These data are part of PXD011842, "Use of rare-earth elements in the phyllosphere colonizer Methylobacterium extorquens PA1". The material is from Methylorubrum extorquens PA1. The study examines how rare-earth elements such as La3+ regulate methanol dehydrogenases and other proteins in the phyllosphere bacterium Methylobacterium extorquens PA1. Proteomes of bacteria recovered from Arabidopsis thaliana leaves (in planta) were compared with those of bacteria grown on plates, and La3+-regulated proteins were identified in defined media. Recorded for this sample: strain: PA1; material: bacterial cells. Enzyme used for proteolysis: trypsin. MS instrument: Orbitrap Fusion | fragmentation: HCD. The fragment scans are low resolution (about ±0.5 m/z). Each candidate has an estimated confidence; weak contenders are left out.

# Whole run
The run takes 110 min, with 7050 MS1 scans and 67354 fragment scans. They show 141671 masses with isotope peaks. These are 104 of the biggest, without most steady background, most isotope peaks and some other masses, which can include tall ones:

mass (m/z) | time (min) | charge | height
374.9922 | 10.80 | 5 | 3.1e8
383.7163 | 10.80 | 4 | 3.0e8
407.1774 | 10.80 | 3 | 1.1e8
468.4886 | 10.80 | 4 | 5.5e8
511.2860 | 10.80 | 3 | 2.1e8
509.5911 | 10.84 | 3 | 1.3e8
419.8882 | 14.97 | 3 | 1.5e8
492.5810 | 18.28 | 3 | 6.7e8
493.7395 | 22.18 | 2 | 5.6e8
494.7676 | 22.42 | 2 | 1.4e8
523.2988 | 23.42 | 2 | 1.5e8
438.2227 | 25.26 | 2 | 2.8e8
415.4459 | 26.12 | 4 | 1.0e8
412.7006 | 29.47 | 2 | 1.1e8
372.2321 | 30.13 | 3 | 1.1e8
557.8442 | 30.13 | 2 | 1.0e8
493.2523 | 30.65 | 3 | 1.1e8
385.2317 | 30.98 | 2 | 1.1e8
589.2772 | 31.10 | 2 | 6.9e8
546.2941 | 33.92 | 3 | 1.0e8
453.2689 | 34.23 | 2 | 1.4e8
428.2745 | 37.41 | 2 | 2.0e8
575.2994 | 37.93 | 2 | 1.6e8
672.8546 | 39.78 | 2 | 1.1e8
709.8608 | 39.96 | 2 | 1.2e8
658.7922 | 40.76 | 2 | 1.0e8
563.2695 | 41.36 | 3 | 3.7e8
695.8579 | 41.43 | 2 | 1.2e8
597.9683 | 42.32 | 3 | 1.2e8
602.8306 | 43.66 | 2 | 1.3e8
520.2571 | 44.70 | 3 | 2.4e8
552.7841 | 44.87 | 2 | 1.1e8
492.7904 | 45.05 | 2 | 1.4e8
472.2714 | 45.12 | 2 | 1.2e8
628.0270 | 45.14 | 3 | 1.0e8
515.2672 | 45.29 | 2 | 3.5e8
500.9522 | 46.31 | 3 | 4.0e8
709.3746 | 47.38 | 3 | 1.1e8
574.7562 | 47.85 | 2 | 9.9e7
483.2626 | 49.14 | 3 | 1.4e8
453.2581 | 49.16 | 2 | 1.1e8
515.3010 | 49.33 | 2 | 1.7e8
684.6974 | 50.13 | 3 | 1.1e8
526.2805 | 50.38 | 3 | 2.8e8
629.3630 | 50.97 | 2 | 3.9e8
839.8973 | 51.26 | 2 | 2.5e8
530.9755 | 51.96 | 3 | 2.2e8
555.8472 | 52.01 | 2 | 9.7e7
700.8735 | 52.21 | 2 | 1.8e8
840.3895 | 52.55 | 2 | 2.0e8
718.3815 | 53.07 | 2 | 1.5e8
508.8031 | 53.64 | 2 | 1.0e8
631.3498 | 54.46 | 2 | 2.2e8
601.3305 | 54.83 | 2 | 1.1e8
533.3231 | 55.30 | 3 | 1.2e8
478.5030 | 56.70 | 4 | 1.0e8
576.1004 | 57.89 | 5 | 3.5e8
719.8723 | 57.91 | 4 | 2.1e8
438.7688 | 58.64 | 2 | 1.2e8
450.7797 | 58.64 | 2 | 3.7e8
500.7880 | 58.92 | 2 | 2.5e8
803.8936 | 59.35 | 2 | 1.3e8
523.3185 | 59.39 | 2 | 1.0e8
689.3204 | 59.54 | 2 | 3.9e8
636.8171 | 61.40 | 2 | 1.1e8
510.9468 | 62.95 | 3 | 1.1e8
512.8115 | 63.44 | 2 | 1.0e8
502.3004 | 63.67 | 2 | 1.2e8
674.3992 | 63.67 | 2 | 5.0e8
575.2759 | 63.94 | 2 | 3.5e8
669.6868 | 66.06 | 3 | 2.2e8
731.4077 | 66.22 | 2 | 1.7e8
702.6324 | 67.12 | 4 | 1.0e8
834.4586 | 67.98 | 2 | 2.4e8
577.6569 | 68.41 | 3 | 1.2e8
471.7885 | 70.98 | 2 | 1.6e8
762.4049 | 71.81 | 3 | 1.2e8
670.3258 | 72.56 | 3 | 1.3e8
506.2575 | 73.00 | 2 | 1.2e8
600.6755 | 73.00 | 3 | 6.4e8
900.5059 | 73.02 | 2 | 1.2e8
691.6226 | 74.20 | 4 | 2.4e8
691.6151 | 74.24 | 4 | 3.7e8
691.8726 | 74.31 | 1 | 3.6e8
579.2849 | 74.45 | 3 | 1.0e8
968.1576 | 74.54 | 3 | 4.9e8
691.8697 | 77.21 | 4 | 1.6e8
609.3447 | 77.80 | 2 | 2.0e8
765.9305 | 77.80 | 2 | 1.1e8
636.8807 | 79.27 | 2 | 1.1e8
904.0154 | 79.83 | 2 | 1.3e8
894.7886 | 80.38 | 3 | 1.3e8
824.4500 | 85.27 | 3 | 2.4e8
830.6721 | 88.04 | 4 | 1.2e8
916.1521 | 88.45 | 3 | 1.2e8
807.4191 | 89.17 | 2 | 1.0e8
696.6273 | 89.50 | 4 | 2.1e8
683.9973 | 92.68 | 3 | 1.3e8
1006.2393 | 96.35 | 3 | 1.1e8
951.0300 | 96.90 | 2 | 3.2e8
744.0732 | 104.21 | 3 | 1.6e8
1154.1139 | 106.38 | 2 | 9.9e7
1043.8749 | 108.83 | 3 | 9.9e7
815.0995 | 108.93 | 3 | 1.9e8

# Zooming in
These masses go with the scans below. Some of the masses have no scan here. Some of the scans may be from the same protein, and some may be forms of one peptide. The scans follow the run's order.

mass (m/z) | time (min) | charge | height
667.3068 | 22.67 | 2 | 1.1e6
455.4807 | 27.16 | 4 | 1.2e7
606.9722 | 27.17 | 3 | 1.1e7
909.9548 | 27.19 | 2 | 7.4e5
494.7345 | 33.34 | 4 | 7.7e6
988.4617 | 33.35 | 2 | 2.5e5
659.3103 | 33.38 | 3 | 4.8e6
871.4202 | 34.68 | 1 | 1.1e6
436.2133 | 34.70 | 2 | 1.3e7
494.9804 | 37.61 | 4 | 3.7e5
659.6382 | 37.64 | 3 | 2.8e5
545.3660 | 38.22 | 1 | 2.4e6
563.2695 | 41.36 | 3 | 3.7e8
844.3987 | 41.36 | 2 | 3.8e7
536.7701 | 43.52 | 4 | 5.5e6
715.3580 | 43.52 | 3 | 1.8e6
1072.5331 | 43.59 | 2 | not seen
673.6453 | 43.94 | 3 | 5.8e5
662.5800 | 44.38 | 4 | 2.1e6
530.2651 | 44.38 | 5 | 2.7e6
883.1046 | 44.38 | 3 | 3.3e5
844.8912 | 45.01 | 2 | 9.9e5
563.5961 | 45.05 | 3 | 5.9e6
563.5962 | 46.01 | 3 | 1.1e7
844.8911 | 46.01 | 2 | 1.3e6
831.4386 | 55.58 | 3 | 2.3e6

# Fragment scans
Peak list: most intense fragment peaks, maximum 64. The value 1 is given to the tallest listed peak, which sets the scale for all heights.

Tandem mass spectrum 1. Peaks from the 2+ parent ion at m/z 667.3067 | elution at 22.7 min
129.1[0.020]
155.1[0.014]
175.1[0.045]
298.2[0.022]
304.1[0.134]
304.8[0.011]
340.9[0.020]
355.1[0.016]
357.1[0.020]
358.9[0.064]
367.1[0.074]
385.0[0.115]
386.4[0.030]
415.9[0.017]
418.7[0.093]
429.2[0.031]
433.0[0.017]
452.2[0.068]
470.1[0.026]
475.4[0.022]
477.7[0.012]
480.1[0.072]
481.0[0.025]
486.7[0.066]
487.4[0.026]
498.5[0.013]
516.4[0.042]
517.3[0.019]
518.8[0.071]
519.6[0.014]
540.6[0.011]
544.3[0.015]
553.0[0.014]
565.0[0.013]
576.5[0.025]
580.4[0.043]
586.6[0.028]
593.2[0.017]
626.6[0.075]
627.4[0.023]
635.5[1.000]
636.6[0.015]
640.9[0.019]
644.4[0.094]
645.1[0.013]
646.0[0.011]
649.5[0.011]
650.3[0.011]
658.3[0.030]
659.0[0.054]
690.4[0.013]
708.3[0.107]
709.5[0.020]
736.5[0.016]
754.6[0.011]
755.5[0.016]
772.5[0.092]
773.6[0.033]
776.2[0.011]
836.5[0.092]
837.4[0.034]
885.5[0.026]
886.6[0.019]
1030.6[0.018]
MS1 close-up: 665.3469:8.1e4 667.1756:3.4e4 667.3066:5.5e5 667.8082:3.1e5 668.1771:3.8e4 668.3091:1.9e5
First choice: [-17.0265]-QADSIKQM[+15.9949]EER [99%]
Protein: Methanol dehydrogenase [cytochrome c] subunit 2 (mxaI, A0A2N9AL61, Methylorubrum extorquens)
Matched peaks: 175.1 is y1 | 298.2 is b3 | 304.1 is y2 | 357.1 is a4 | 367.1 is b4-H2O | 385.0 is b4 | 418.7 is y6++ | 475.4 is y7++ | 480.1 is b5-H2O | 481.0 is b5-H2O isotope | 518.8 is y8++ | 576.5 is y9++ | 580.4 is y4 | 658.3 is precursor-H2O++ | 708.3 is y5 | 836.5 is y6 | 837.4 is y6 isotope

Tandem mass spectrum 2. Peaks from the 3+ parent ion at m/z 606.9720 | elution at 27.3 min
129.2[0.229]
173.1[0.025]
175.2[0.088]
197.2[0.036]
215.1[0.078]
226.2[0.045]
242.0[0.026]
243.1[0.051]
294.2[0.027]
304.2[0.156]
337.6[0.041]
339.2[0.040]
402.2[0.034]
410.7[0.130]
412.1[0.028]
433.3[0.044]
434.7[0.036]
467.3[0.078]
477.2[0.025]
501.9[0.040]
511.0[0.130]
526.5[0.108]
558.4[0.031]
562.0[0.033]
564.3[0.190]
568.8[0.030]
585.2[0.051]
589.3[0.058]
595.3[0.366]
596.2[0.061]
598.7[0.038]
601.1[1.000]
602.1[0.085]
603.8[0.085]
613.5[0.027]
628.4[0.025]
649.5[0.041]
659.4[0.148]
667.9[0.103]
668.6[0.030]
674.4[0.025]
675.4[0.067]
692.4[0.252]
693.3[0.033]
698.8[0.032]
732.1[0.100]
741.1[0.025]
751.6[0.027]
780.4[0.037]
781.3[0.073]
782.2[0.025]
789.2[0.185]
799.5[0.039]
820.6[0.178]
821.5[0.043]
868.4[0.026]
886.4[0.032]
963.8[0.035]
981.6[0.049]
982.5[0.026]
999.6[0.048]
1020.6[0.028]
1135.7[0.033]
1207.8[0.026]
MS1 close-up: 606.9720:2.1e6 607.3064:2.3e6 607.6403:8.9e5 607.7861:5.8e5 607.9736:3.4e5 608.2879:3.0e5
First choice: ELNKQADSIKQMEER [99%]
Protein: Methanol dehydrogenase [cytochrome c] subunit 2 (mxaI, A0A2N9AL61, Methylorubrum extorquens)
Matched peaks: 175.2 is y1 | 215.1 is a2 | 243.1 is b2 | 304.2 is y2 | 339.2 is b3-H2O | 410.7 is y6++ | 433.3 is y3 | 511.0 is y8++ | 526.5 is y13+++ | 564.3 is y4 | 595.3 is b5-H2O | 596.2 is b5-H2O isotope | 601.1 is precursor-H2O+++ | 603.8 is y10++ | 613.5 is b5 | 628.4 is b11++ | 667.9 is y11++ | 674.4 is y5-H2O | 692.4 is y5 | 693.3 is y5 isotope | 732.1 is y12++ | 789.2 is y13++ | 799.5 is b7 | 820.6 is y6 | 821.5 is y6 isotope | 868.4 is b8-H2O | 886.4 is b8 | 981.6 is b9-H2O | 999.6 is b9 | 1020.6 is y8 | 1135.7 is y9

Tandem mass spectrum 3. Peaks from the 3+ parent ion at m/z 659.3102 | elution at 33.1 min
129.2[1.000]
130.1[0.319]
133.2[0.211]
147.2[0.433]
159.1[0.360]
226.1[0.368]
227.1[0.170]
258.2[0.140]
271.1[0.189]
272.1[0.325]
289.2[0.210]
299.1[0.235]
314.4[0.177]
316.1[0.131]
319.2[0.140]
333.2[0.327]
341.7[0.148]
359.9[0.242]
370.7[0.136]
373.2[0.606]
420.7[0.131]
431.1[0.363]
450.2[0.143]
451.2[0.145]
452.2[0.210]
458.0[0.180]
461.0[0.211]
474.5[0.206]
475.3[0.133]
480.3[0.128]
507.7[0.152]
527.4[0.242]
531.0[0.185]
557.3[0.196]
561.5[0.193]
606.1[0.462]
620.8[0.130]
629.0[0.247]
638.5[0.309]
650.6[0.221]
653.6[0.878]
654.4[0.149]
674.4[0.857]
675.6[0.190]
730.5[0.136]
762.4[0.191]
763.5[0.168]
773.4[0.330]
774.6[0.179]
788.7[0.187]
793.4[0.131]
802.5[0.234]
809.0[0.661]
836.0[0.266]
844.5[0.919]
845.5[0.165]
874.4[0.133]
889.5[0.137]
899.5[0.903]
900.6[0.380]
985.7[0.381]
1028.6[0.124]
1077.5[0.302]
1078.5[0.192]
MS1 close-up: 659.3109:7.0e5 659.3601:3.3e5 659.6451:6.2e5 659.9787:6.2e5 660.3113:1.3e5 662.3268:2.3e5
First choice: C[+57.0215]KAAGNC[+57.0215]WEPKPGFPEK [99%]
Protein: Methanol dehydrogenase [cytochrome c] subunit 2 (mxaI, A0A2N9AL61, Methylorubrum extorquens)
Matched peaks: 129.2 is y1-H2O | 147.2 is y1 | 159.1 is immonium W | 258.2 is y2-H2O | 271.1 is b2-H2O | 272.1 is b2-NH3 | 289.2 is b2 | 373.2 is y3 | 431.1 is b4 | 450.2 is y8++ | 606.1 is y16+++ | 653.6 is precursor-H2O+++ | 674.4 is y6 | 762.4 is b7 | 773.4 is y13++ | 793.4 is b14-H2O++ | 802.5 is y7 or b14++ | 809.0 is y14++ | 844.5 is y15++ | 899.5 is y8 | 900.6 is y8 isotope | 1028.6 is y9 | 1077.5 is b9 | 1078.5 is b9 isotope

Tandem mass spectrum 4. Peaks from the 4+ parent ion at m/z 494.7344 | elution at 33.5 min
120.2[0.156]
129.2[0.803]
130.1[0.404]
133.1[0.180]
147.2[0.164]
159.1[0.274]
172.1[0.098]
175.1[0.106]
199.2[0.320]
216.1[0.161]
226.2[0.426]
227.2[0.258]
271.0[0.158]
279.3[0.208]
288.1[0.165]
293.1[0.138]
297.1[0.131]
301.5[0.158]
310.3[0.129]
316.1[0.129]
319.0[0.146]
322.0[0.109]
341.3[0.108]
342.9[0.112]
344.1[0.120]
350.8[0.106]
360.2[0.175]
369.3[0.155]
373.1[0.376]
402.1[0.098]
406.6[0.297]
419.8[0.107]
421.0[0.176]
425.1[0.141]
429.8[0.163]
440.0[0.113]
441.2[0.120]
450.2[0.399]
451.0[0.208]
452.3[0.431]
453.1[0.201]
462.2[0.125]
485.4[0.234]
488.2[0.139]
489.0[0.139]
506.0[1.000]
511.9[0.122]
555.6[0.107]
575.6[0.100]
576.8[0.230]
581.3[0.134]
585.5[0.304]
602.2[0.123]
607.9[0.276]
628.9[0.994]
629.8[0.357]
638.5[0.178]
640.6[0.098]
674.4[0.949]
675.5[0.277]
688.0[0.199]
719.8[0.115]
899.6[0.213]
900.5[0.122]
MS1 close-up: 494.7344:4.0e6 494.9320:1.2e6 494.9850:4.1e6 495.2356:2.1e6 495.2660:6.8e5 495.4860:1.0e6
Same neutral mass as scan 3, in a different charge state and at about the same time. Recurring here: scan 3's y1, y3, y6 and y8++.
First choice: C[+57.0215]KAAGNC[+57.0215]WEPKPGFPEK [99%]
Protein: Methanol dehydrogenase [cytochrome c] subunit 2 (mxaI, A0A2N9AL61, Methylorubrum extorquens)
Matched peaks: 120.2 is immonium F | 129.2 is y1-H2O | 133.1 is a1 | 147.2 is y1 | 159.1 is immonium W | 216.1 is b4++ | 360.2 is b3 | 373.1 is y3 | 450.2 is y8++ | 488.2 is b5 | 602.2 is b6 | 607.9 is y10++ | 674.4 is y6 | 675.5 is y6 isotope | 688.0 is y11++ | 899.6 is y8 or y16-H2O++

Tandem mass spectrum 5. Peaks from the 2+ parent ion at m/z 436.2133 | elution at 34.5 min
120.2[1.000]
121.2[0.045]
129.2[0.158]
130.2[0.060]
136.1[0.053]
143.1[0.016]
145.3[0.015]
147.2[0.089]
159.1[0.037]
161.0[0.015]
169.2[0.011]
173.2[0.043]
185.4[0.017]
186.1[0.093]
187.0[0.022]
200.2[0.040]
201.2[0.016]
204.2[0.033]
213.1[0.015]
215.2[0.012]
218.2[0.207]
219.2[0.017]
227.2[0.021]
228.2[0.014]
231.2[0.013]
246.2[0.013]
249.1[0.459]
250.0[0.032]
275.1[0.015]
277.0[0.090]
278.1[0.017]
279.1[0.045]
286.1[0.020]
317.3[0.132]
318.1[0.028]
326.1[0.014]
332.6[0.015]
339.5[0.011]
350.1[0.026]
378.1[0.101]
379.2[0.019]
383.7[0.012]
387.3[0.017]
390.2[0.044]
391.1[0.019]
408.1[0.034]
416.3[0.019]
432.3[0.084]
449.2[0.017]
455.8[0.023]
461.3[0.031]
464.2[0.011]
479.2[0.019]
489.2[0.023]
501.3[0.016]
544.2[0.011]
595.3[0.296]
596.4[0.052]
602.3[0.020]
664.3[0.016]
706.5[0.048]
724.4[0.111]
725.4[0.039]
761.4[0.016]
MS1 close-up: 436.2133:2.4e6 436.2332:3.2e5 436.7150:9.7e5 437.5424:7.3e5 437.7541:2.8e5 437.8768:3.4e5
First choice: FEYDVAK [99%]
Protein: Methanol dehydrogenase [cytochrome c] subunit 2 (mxaI, A0A2N9AL61, Methylorubrum extorquens)
Matched peaks: 129.2 is y1-H2O | 136.1 is immonium Y | 147.2 is y1 | 200.2 is y2-H2O | 218.2 is y2 | 249.1 is a2 | 277.0 is b2 | 317.3 is y3 | 432.3 is y4 | 595.3 is y5 | 596.4 is y5 isotope | 706.5 is y6-H2O | 724.4 is y6 | 725.4 is b6

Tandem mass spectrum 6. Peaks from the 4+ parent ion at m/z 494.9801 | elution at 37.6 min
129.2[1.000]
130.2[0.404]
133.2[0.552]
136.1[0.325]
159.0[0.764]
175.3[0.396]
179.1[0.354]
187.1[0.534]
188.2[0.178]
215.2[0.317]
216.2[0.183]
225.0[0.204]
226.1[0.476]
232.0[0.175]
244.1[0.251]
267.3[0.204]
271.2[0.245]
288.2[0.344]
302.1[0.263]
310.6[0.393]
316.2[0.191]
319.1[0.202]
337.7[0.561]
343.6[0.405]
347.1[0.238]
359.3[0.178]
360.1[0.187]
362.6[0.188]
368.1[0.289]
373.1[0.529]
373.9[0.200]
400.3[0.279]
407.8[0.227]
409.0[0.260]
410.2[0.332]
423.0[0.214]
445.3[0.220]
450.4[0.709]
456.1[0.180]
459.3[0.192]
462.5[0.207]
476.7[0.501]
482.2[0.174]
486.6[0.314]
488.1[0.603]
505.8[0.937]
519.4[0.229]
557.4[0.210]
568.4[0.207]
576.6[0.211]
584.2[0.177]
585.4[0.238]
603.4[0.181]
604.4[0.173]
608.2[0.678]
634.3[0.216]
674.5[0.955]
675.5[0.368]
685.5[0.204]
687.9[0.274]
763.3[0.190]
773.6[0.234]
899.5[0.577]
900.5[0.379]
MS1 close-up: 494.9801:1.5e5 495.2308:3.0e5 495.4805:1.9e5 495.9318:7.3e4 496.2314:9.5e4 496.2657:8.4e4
Compared with scan 3, this peptide measures about 0.98 Da heavier. Recurring here: scan 3's y3, y6, y8 and y8++.
First choice: C[+57.0215]KAAGN[+0.9840]C[+57.0215]WEPKPGFPEK [98%]
Protein: Methanol dehydrogenase [cytochrome c] subunit 2 (mxaI, A0A2N9AL61, Methylorubrum extorquens)
Matched peaks: 133.2 is a1 | 159.0 is immonium W | 302.1 is b6++ | 343.6 is y9+++ | 360.1 is b3 | 373.1 is y3 | 450.4 is y8++ | 488.1 is b5 | 603.4 is b6 | 608.2 is y10++ | 674.5 is y6 | 675.5 is y6 isotope | 687.9 is y11++ | 763.3 is b7 | 899.5 is y8 | 900.5 is y8 isotope

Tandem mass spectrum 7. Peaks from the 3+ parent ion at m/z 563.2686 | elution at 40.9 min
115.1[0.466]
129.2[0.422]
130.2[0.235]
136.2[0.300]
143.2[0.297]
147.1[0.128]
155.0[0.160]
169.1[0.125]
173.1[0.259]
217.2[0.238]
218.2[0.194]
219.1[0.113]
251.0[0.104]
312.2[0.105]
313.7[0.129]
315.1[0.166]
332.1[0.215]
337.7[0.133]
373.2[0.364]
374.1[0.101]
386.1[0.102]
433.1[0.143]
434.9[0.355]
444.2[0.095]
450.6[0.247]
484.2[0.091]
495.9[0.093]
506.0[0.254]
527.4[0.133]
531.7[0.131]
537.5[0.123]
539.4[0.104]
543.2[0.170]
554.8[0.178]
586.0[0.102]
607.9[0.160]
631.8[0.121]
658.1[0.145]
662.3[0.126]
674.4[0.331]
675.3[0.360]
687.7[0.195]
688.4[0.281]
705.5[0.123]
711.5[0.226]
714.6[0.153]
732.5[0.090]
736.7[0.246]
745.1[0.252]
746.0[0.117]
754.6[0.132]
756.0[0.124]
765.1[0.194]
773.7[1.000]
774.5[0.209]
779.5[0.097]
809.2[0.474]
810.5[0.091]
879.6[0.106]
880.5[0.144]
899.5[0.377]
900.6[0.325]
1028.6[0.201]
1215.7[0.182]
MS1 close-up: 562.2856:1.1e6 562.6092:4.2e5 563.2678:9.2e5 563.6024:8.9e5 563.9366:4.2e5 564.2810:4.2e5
Compared with scan 4, the neutral mass is about 288.12 Da lighter. The peaks in common include that scan's y1, y3, y6, y8++ and y10++.
First choice: AAGNC[+57.0215]WEPKPGFPEK [99%]
Protein: Methanol dehydrogenase [cytochrome c] subunit 2 (mxaI, A0A2N9AL61, Methylorubrum extorquens)
Matched peaks: 115.1 is a2 | 129.2 is y1-H2O | 143.2 is b2 | 147.1 is y1 | 337.7 is y6++ or y9-H2O+++ | 373.2 is y3 | 374.1 is y3 isotope | 434.9 is b8-H2O++ | 450.6 is y8++ | 506.0 is y9-H2O++ | 607.9 is y10++ | 674.4 is y6 | 745.1 is y12++ | 773.7 is y13++ | 809.2 is y14++ | 899.5 is y8 | 1028.6 is y9

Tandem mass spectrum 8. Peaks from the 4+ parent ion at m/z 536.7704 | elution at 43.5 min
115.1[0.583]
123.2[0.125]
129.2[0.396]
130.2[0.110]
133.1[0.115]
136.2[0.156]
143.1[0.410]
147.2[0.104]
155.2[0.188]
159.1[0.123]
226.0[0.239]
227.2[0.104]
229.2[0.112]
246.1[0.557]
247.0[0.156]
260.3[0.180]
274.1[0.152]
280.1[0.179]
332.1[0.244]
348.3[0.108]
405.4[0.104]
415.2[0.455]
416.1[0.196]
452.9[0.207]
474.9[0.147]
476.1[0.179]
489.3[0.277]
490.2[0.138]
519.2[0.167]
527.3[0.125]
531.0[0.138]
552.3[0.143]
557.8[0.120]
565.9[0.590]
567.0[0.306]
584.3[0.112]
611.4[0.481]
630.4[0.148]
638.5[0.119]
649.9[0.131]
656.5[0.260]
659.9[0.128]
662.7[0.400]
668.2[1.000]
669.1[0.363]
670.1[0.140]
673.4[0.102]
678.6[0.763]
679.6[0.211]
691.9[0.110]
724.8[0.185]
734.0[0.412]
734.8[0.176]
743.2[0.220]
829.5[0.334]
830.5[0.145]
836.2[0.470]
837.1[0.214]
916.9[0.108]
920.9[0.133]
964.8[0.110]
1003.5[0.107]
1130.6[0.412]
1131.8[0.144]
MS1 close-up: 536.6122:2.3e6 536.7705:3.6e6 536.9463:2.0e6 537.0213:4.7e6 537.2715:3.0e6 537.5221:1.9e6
Against scan 7, this peptide measures about 456.27 Da heavier. The peaks in common include scan 7's b2 and y1. Shifted by that mass, divided by the ion's charge: scan 7's y3 to 829.5 (y8 here), y6 to 1130.6 (y11 here), y8++ to 678.6 (y13++ here), y10++ to 836.2 (y15++ here).
First choice: AAGNC[+57.0215]WEPKPGFPEKIAGSK [99%]
Protein: Methanol dehydrogenase [cytochrome c] subunit 2 (mxaI, A0A2N9AL61, Methylorubrum extorquens)
Matched peaks: 115.1 is a2 | 129.2 is y1-H2O | 143.1 is b2 | 147.2 is y1 | 159.1 is immonium W | 274.1 is y3-NH3 | 415.2 is y8++ | 452.9 is y13+++ | 565.9 is y11++ | 611.4 is y16+++ | 668.2 is y18+++ | 678.6 is y13++ | 691.9 is y19+++ | 743.2 is y14++ | 829.5 is y8 | 830.5 is y8 isotope | 836.2 is y15++ | 1130.6 is y11 | 1131.8 is y11 isotope

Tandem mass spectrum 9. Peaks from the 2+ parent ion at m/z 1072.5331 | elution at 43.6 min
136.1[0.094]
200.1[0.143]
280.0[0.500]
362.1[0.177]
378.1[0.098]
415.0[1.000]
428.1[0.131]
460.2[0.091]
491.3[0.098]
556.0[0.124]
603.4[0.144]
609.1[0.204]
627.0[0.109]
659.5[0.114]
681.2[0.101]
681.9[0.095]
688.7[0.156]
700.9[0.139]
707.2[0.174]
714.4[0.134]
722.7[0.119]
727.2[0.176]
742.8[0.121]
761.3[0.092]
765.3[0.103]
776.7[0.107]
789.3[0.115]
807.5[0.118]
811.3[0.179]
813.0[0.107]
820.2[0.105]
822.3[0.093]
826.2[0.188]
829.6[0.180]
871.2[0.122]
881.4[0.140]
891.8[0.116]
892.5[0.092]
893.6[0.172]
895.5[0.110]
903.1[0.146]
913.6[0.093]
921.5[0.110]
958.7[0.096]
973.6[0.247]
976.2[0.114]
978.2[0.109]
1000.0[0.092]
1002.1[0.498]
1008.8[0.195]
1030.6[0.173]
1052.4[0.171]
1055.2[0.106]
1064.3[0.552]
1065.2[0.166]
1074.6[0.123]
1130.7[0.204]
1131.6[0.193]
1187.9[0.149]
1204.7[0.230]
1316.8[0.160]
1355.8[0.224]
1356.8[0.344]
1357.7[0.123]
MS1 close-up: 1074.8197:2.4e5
Relative to scan 7, the neutral mass is about 456.27 Da heavier. Moved by the same mass: that scan's y1 to 603.4 (y6 here), y3 to 829.6 (y8 here), y6 to 1130.7 (y11 here), y8 to 1355.8 (y13 here).
First choice: AAGNC[+57.0215]WEPKPGFPEKIAGSK [99%]
Protein: Methanol dehydrogenase [cytochrome c] subunit 2 (mxaI, A0A2N9AL61, Methylorubrum extorquens)
Matched peaks: 200.1 is b3 | 362.1 is y4 | 603.4 is y6 | 761.3 is a7 | 789.3 is b7 | 829.6 is y8 | 958.7 is y9-H2O | 1130.7 is y11 | 1355.8 is y13

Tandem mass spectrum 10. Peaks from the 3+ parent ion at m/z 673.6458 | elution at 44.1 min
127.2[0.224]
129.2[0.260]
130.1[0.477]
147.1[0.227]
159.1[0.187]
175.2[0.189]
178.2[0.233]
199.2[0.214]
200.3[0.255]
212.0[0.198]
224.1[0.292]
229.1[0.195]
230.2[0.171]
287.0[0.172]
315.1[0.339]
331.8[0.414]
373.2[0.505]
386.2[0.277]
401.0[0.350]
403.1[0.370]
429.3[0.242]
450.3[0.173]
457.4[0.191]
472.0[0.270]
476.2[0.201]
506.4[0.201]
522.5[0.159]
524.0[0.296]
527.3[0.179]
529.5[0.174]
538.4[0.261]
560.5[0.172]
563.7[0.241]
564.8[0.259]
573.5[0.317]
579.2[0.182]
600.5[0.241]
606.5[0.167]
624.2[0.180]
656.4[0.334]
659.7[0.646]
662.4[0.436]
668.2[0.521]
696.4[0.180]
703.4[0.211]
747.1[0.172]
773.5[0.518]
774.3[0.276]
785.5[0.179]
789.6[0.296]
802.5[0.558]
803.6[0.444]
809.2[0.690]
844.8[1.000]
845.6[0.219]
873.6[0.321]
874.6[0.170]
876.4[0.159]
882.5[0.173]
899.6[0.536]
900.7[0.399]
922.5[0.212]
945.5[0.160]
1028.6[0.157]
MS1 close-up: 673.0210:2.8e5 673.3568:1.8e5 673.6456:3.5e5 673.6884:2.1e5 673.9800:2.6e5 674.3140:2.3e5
Compared with scan 3, this peptide measures about 43.01 Da heavier. The peaks in common include that scan's y1, y3, y8, y8++, y9, y13++, y14++ and y15++.
First choice: [+43.0058]-C[+57.0215]KAAGNC[+57.0215]WEPKPGFPEK [60%]; C[+57.0215]K[+43.0058]AAGNC[+57.0215]WEPKPGFPEK [30%]
The fragments leave the site open.
Protein: Methanol dehydrogenase [cytochrome c] subunit 2 (mxaI, A0A2N9AL61, Methylorubrum extorquens)
Matched peaks for the first candidate: 130.1 is y1-NH3 | 147.1 is y1 | 159.1 is immonium W | 373.2 is y3 | 386.2 is b3-NH3 | 403.1 is b3 | 450.3 is y8++ | 656.4 is y6-H2O | 773.5 is y13++ | 802.5 is y7 | 809.2 is y14++ | 844.8 is y15++ | 882.5 is y8-NH3 | 899.6 is y8 | 1028.6 is y9

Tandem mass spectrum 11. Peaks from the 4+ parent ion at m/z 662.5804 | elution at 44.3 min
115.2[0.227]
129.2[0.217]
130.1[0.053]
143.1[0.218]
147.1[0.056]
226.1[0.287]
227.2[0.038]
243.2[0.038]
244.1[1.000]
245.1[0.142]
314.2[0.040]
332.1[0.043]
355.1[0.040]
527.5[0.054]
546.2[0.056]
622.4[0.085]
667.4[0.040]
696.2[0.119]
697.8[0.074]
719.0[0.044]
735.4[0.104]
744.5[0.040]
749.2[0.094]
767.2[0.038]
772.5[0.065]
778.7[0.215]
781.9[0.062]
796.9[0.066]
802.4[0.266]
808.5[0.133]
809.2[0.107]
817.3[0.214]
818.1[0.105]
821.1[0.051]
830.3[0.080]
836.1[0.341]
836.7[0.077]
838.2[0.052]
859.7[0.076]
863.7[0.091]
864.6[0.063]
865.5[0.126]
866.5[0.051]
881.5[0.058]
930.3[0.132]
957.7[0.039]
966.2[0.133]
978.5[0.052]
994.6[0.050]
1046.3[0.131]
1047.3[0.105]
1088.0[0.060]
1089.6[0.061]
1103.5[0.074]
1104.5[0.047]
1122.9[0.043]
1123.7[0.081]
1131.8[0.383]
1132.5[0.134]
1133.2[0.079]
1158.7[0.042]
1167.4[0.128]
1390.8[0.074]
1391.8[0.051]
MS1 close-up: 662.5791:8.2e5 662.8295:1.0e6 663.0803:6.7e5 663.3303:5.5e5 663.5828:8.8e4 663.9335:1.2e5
Compared with scan 8, the neutral mass is about 503.24 Da heavier. Recurring here: scan 8's b2 and y1. Shifted by that mass, divided by the ion's charge: that scan's y13++ to 930.3 (y17++ here), y14++ to 994.6 (y18++ here), y15++ to 1088.0 (y19++ here), y19+++ to 859.7 (y23+++ here).
First choice: AAGNC[+57.0215]WEPKPGFPEKIAGSKYDPK [99%]
Protein: Methanol dehydrogenase [cytochrome c] subunit 2 (mxaI, A0A2N9AL61, Methylorubrum extorquens)
Matched peaks: 115.2 is a2 | 129.2 is y1-H2O | 143.1 is b2 | 147.1 is y1 | 226.1 is y2-H2O | 244.1 is y2 | 314.2 is b4 | 697.8 is b13-H2O++ | 802.4 is b22+++ | 808.5 is y15-H2O++ | 859.7 is y23+++ | 865.5 is y8 | 866.5 is y8 isotope | 881.5 is y16++ | 930.3 is y17++ | 978.5 is y9 | 994.6 is y18++ | 1088.0 is y19++ | 1089.6 is y10-NH3 | 1158.7 is y20-H2O++ | 1167.4 is y20++

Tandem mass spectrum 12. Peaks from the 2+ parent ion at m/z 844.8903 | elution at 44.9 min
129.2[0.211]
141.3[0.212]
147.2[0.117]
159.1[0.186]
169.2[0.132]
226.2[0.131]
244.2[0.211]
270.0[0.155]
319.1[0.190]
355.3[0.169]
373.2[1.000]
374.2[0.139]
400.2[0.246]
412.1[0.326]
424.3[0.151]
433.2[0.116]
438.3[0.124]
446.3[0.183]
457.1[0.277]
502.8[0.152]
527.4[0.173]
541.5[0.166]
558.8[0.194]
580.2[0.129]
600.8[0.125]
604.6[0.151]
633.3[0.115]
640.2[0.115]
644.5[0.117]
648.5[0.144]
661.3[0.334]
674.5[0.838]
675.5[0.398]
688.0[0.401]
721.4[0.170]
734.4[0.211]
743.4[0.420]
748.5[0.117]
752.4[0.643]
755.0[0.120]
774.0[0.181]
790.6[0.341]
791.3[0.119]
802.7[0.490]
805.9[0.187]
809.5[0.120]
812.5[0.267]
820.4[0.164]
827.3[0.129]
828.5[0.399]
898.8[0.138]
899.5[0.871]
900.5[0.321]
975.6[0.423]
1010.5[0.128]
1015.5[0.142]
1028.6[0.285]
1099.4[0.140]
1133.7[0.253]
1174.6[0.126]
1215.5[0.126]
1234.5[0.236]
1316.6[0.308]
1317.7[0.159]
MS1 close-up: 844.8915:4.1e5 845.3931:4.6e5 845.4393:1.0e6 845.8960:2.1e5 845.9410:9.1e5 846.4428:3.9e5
Against scan 7, this peptide measures about 0.98 Da heavier. Shared peaks include that scan's y1, y3, y6, y8, y9, y13++ and y14++.
First choice: AAGN[+0.9840]C[+57.0215]WEPKPGFPEK [90%]
Protein: Methanol dehydrogenase [cytochrome c] subunit 2 (mxaI, A0A2N9AL61, Methylorubrum extorquens)
Matched peaks: 129.2 is y1-H2O | 147.2 is y1 | 159.1 is immonium W | 355.3 is y3-H2O | 373.2 is y3 | 374.2 is y3 isotope | 633.3 is a6 | 661.3 is b6 | 674.5 is y6 | 675.5 is y6 isotope | 688.0 is y11++ | 774.0 is y13++ | 802.7 is y7 | 809.5 is y14++ | 899.5 is y8 | 900.5 is y8 isotope | 1015.5 is b9 | 1028.6 is y9 | 1316.6 is b12 | 1317.7 is b12 isotope

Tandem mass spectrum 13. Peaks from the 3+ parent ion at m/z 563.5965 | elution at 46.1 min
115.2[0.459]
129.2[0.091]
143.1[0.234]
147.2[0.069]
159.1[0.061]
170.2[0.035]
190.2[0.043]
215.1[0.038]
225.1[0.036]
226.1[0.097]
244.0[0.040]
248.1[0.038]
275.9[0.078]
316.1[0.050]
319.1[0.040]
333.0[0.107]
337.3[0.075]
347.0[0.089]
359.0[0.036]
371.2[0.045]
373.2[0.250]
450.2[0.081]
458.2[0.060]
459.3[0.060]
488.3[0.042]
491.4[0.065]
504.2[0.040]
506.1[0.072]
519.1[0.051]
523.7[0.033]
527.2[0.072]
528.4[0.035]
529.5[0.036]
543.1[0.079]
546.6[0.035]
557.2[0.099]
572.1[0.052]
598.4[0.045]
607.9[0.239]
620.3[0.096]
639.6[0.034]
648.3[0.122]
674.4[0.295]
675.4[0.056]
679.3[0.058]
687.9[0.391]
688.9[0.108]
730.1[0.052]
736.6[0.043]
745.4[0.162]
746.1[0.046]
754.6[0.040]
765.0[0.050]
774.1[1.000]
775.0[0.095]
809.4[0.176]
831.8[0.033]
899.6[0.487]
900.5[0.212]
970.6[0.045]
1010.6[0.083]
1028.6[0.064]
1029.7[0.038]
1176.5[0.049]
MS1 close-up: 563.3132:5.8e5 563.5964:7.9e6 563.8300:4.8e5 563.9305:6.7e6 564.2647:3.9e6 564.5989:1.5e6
Same neutral mass as scan 12, in a different charge state. Shared peaks include that scan's y1, y3, y6, y8, y9, y11++, y13++ and y14++.
First choice: AAGN[+0.9840]C[+57.0215]WEPKPGFPEK [99%]
Protein: Methanol dehydrogenase [cytochrome c] subunit 2 (mxaI, A0A2N9AL61, Methylorubrum extorquens)
Matched peaks: 115.2 is a2 | 129.2 is y1-H2O | 143.1 is b2 | 147.2 is y1 | 159.1 is immonium W | 373.2 is y3 | 450.2 is y8++ | 458.2 is b5-NH3 | 557.2 is b10++ | 607.9 is y10++ | 674.4 is y6 | 675.4 is y6 isotope | 687.9 is y11++ | 745.4 is y12++ | 774.1 is y13++ | 809.4 is y14++ | 899.6 is y8 | 900.5 is y8 isotope | 1010.6 is y9-H2O | 1028.6 is y9 | 1029.7 is y9 isotope

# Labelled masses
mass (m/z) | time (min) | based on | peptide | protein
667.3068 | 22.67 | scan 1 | [-17.0265]-QADSIKQM[+15.9949]EER | mxaI
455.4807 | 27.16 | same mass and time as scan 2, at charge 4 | ELNKQADSIKQMEER | mxaI
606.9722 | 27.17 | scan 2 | ELNKQADSIKQMEER | mxaI
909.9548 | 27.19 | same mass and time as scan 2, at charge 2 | ELNKQADSIKQMEER | mxaI
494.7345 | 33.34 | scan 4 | C[+57.0215]KAAGNC[+57.0215]WEPKPGFPEK | mxaI
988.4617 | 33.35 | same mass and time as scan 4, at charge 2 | C[+57.0215]KAAGNC[+57.0215]WEPKPGFPEK | mxaI
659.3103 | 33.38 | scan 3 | C[+57.0215]KAAGNC[+57.0215]WEPKPGFPEK | mxaI
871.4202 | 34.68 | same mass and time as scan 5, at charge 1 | FEYDVAK | mxaI
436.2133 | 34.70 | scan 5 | FEYDVAK | mxaI
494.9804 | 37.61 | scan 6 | C[+57.0215]KAAGN[+0.9840]C[+57.0215]WEPKPGFPEK | mxaI
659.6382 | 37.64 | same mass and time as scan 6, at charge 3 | C[+57.0215]KAAGN[+0.9840]C[+57.0215]WEPKPGFPEK | mxaI
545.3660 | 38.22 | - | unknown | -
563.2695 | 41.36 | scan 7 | AAGNC[+57.0215]WEPKPGFPEK | mxaI
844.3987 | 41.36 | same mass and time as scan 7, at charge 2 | AAGNC[+57.0215]WEPKPGFPEK | mxaI
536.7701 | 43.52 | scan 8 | AAGNC[+57.0215]WEPKPGFPEKIAGSK | mxaI
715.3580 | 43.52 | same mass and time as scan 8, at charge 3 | AAGNC[+57.0215]WEPKPGFPEKIAGSK | mxaI
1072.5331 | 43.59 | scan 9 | AAGNC[+57.0215]WEPKPGFPEKIAGSK | mxaI
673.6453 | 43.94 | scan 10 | [+43.0058]-C[+57.0215]KAAGNC[+57.0215]WEPKPGFPEK (site uncertain) | mxaI
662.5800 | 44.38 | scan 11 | AAGNC[+57.0215]WEPKPGFPEKIAGSKYDPK | mxaI
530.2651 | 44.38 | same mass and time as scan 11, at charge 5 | AAGNC[+57.0215]WEPKPGFPEKIAGSKYDPK | mxaI
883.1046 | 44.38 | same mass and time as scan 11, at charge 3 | AAGNC[+57.0215]WEPKPGFPEKIAGSKYDPK | mxaI
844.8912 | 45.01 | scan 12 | AAGN[+0.9840]C[+57.0215]WEPKPGFPEK | mxaI
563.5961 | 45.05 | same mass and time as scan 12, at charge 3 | AAGN[+0.9840]C[+57.0215]WEPKPGFPEK | mxaI
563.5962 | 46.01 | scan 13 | AAGN[+0.9840]C[+57.0215]WEPKPGFPEK | mxaI
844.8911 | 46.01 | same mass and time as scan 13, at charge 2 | AAGN[+0.9840]C[+57.0215]WEPKPGFPEK | mxaI
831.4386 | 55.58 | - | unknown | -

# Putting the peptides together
- Scans 1, 2, 3, 4, 5, 6, 7, 8, 9, 10, 11, 12 and 13: 7 peptides of Methanol dehydrogenase [cytochrome c] subunit 2 (mxaI, A0A2N9AL61, Methylorubrum extorquens). These scans cover residues 28-53, 58-72 and 86-92 of its 96 residues.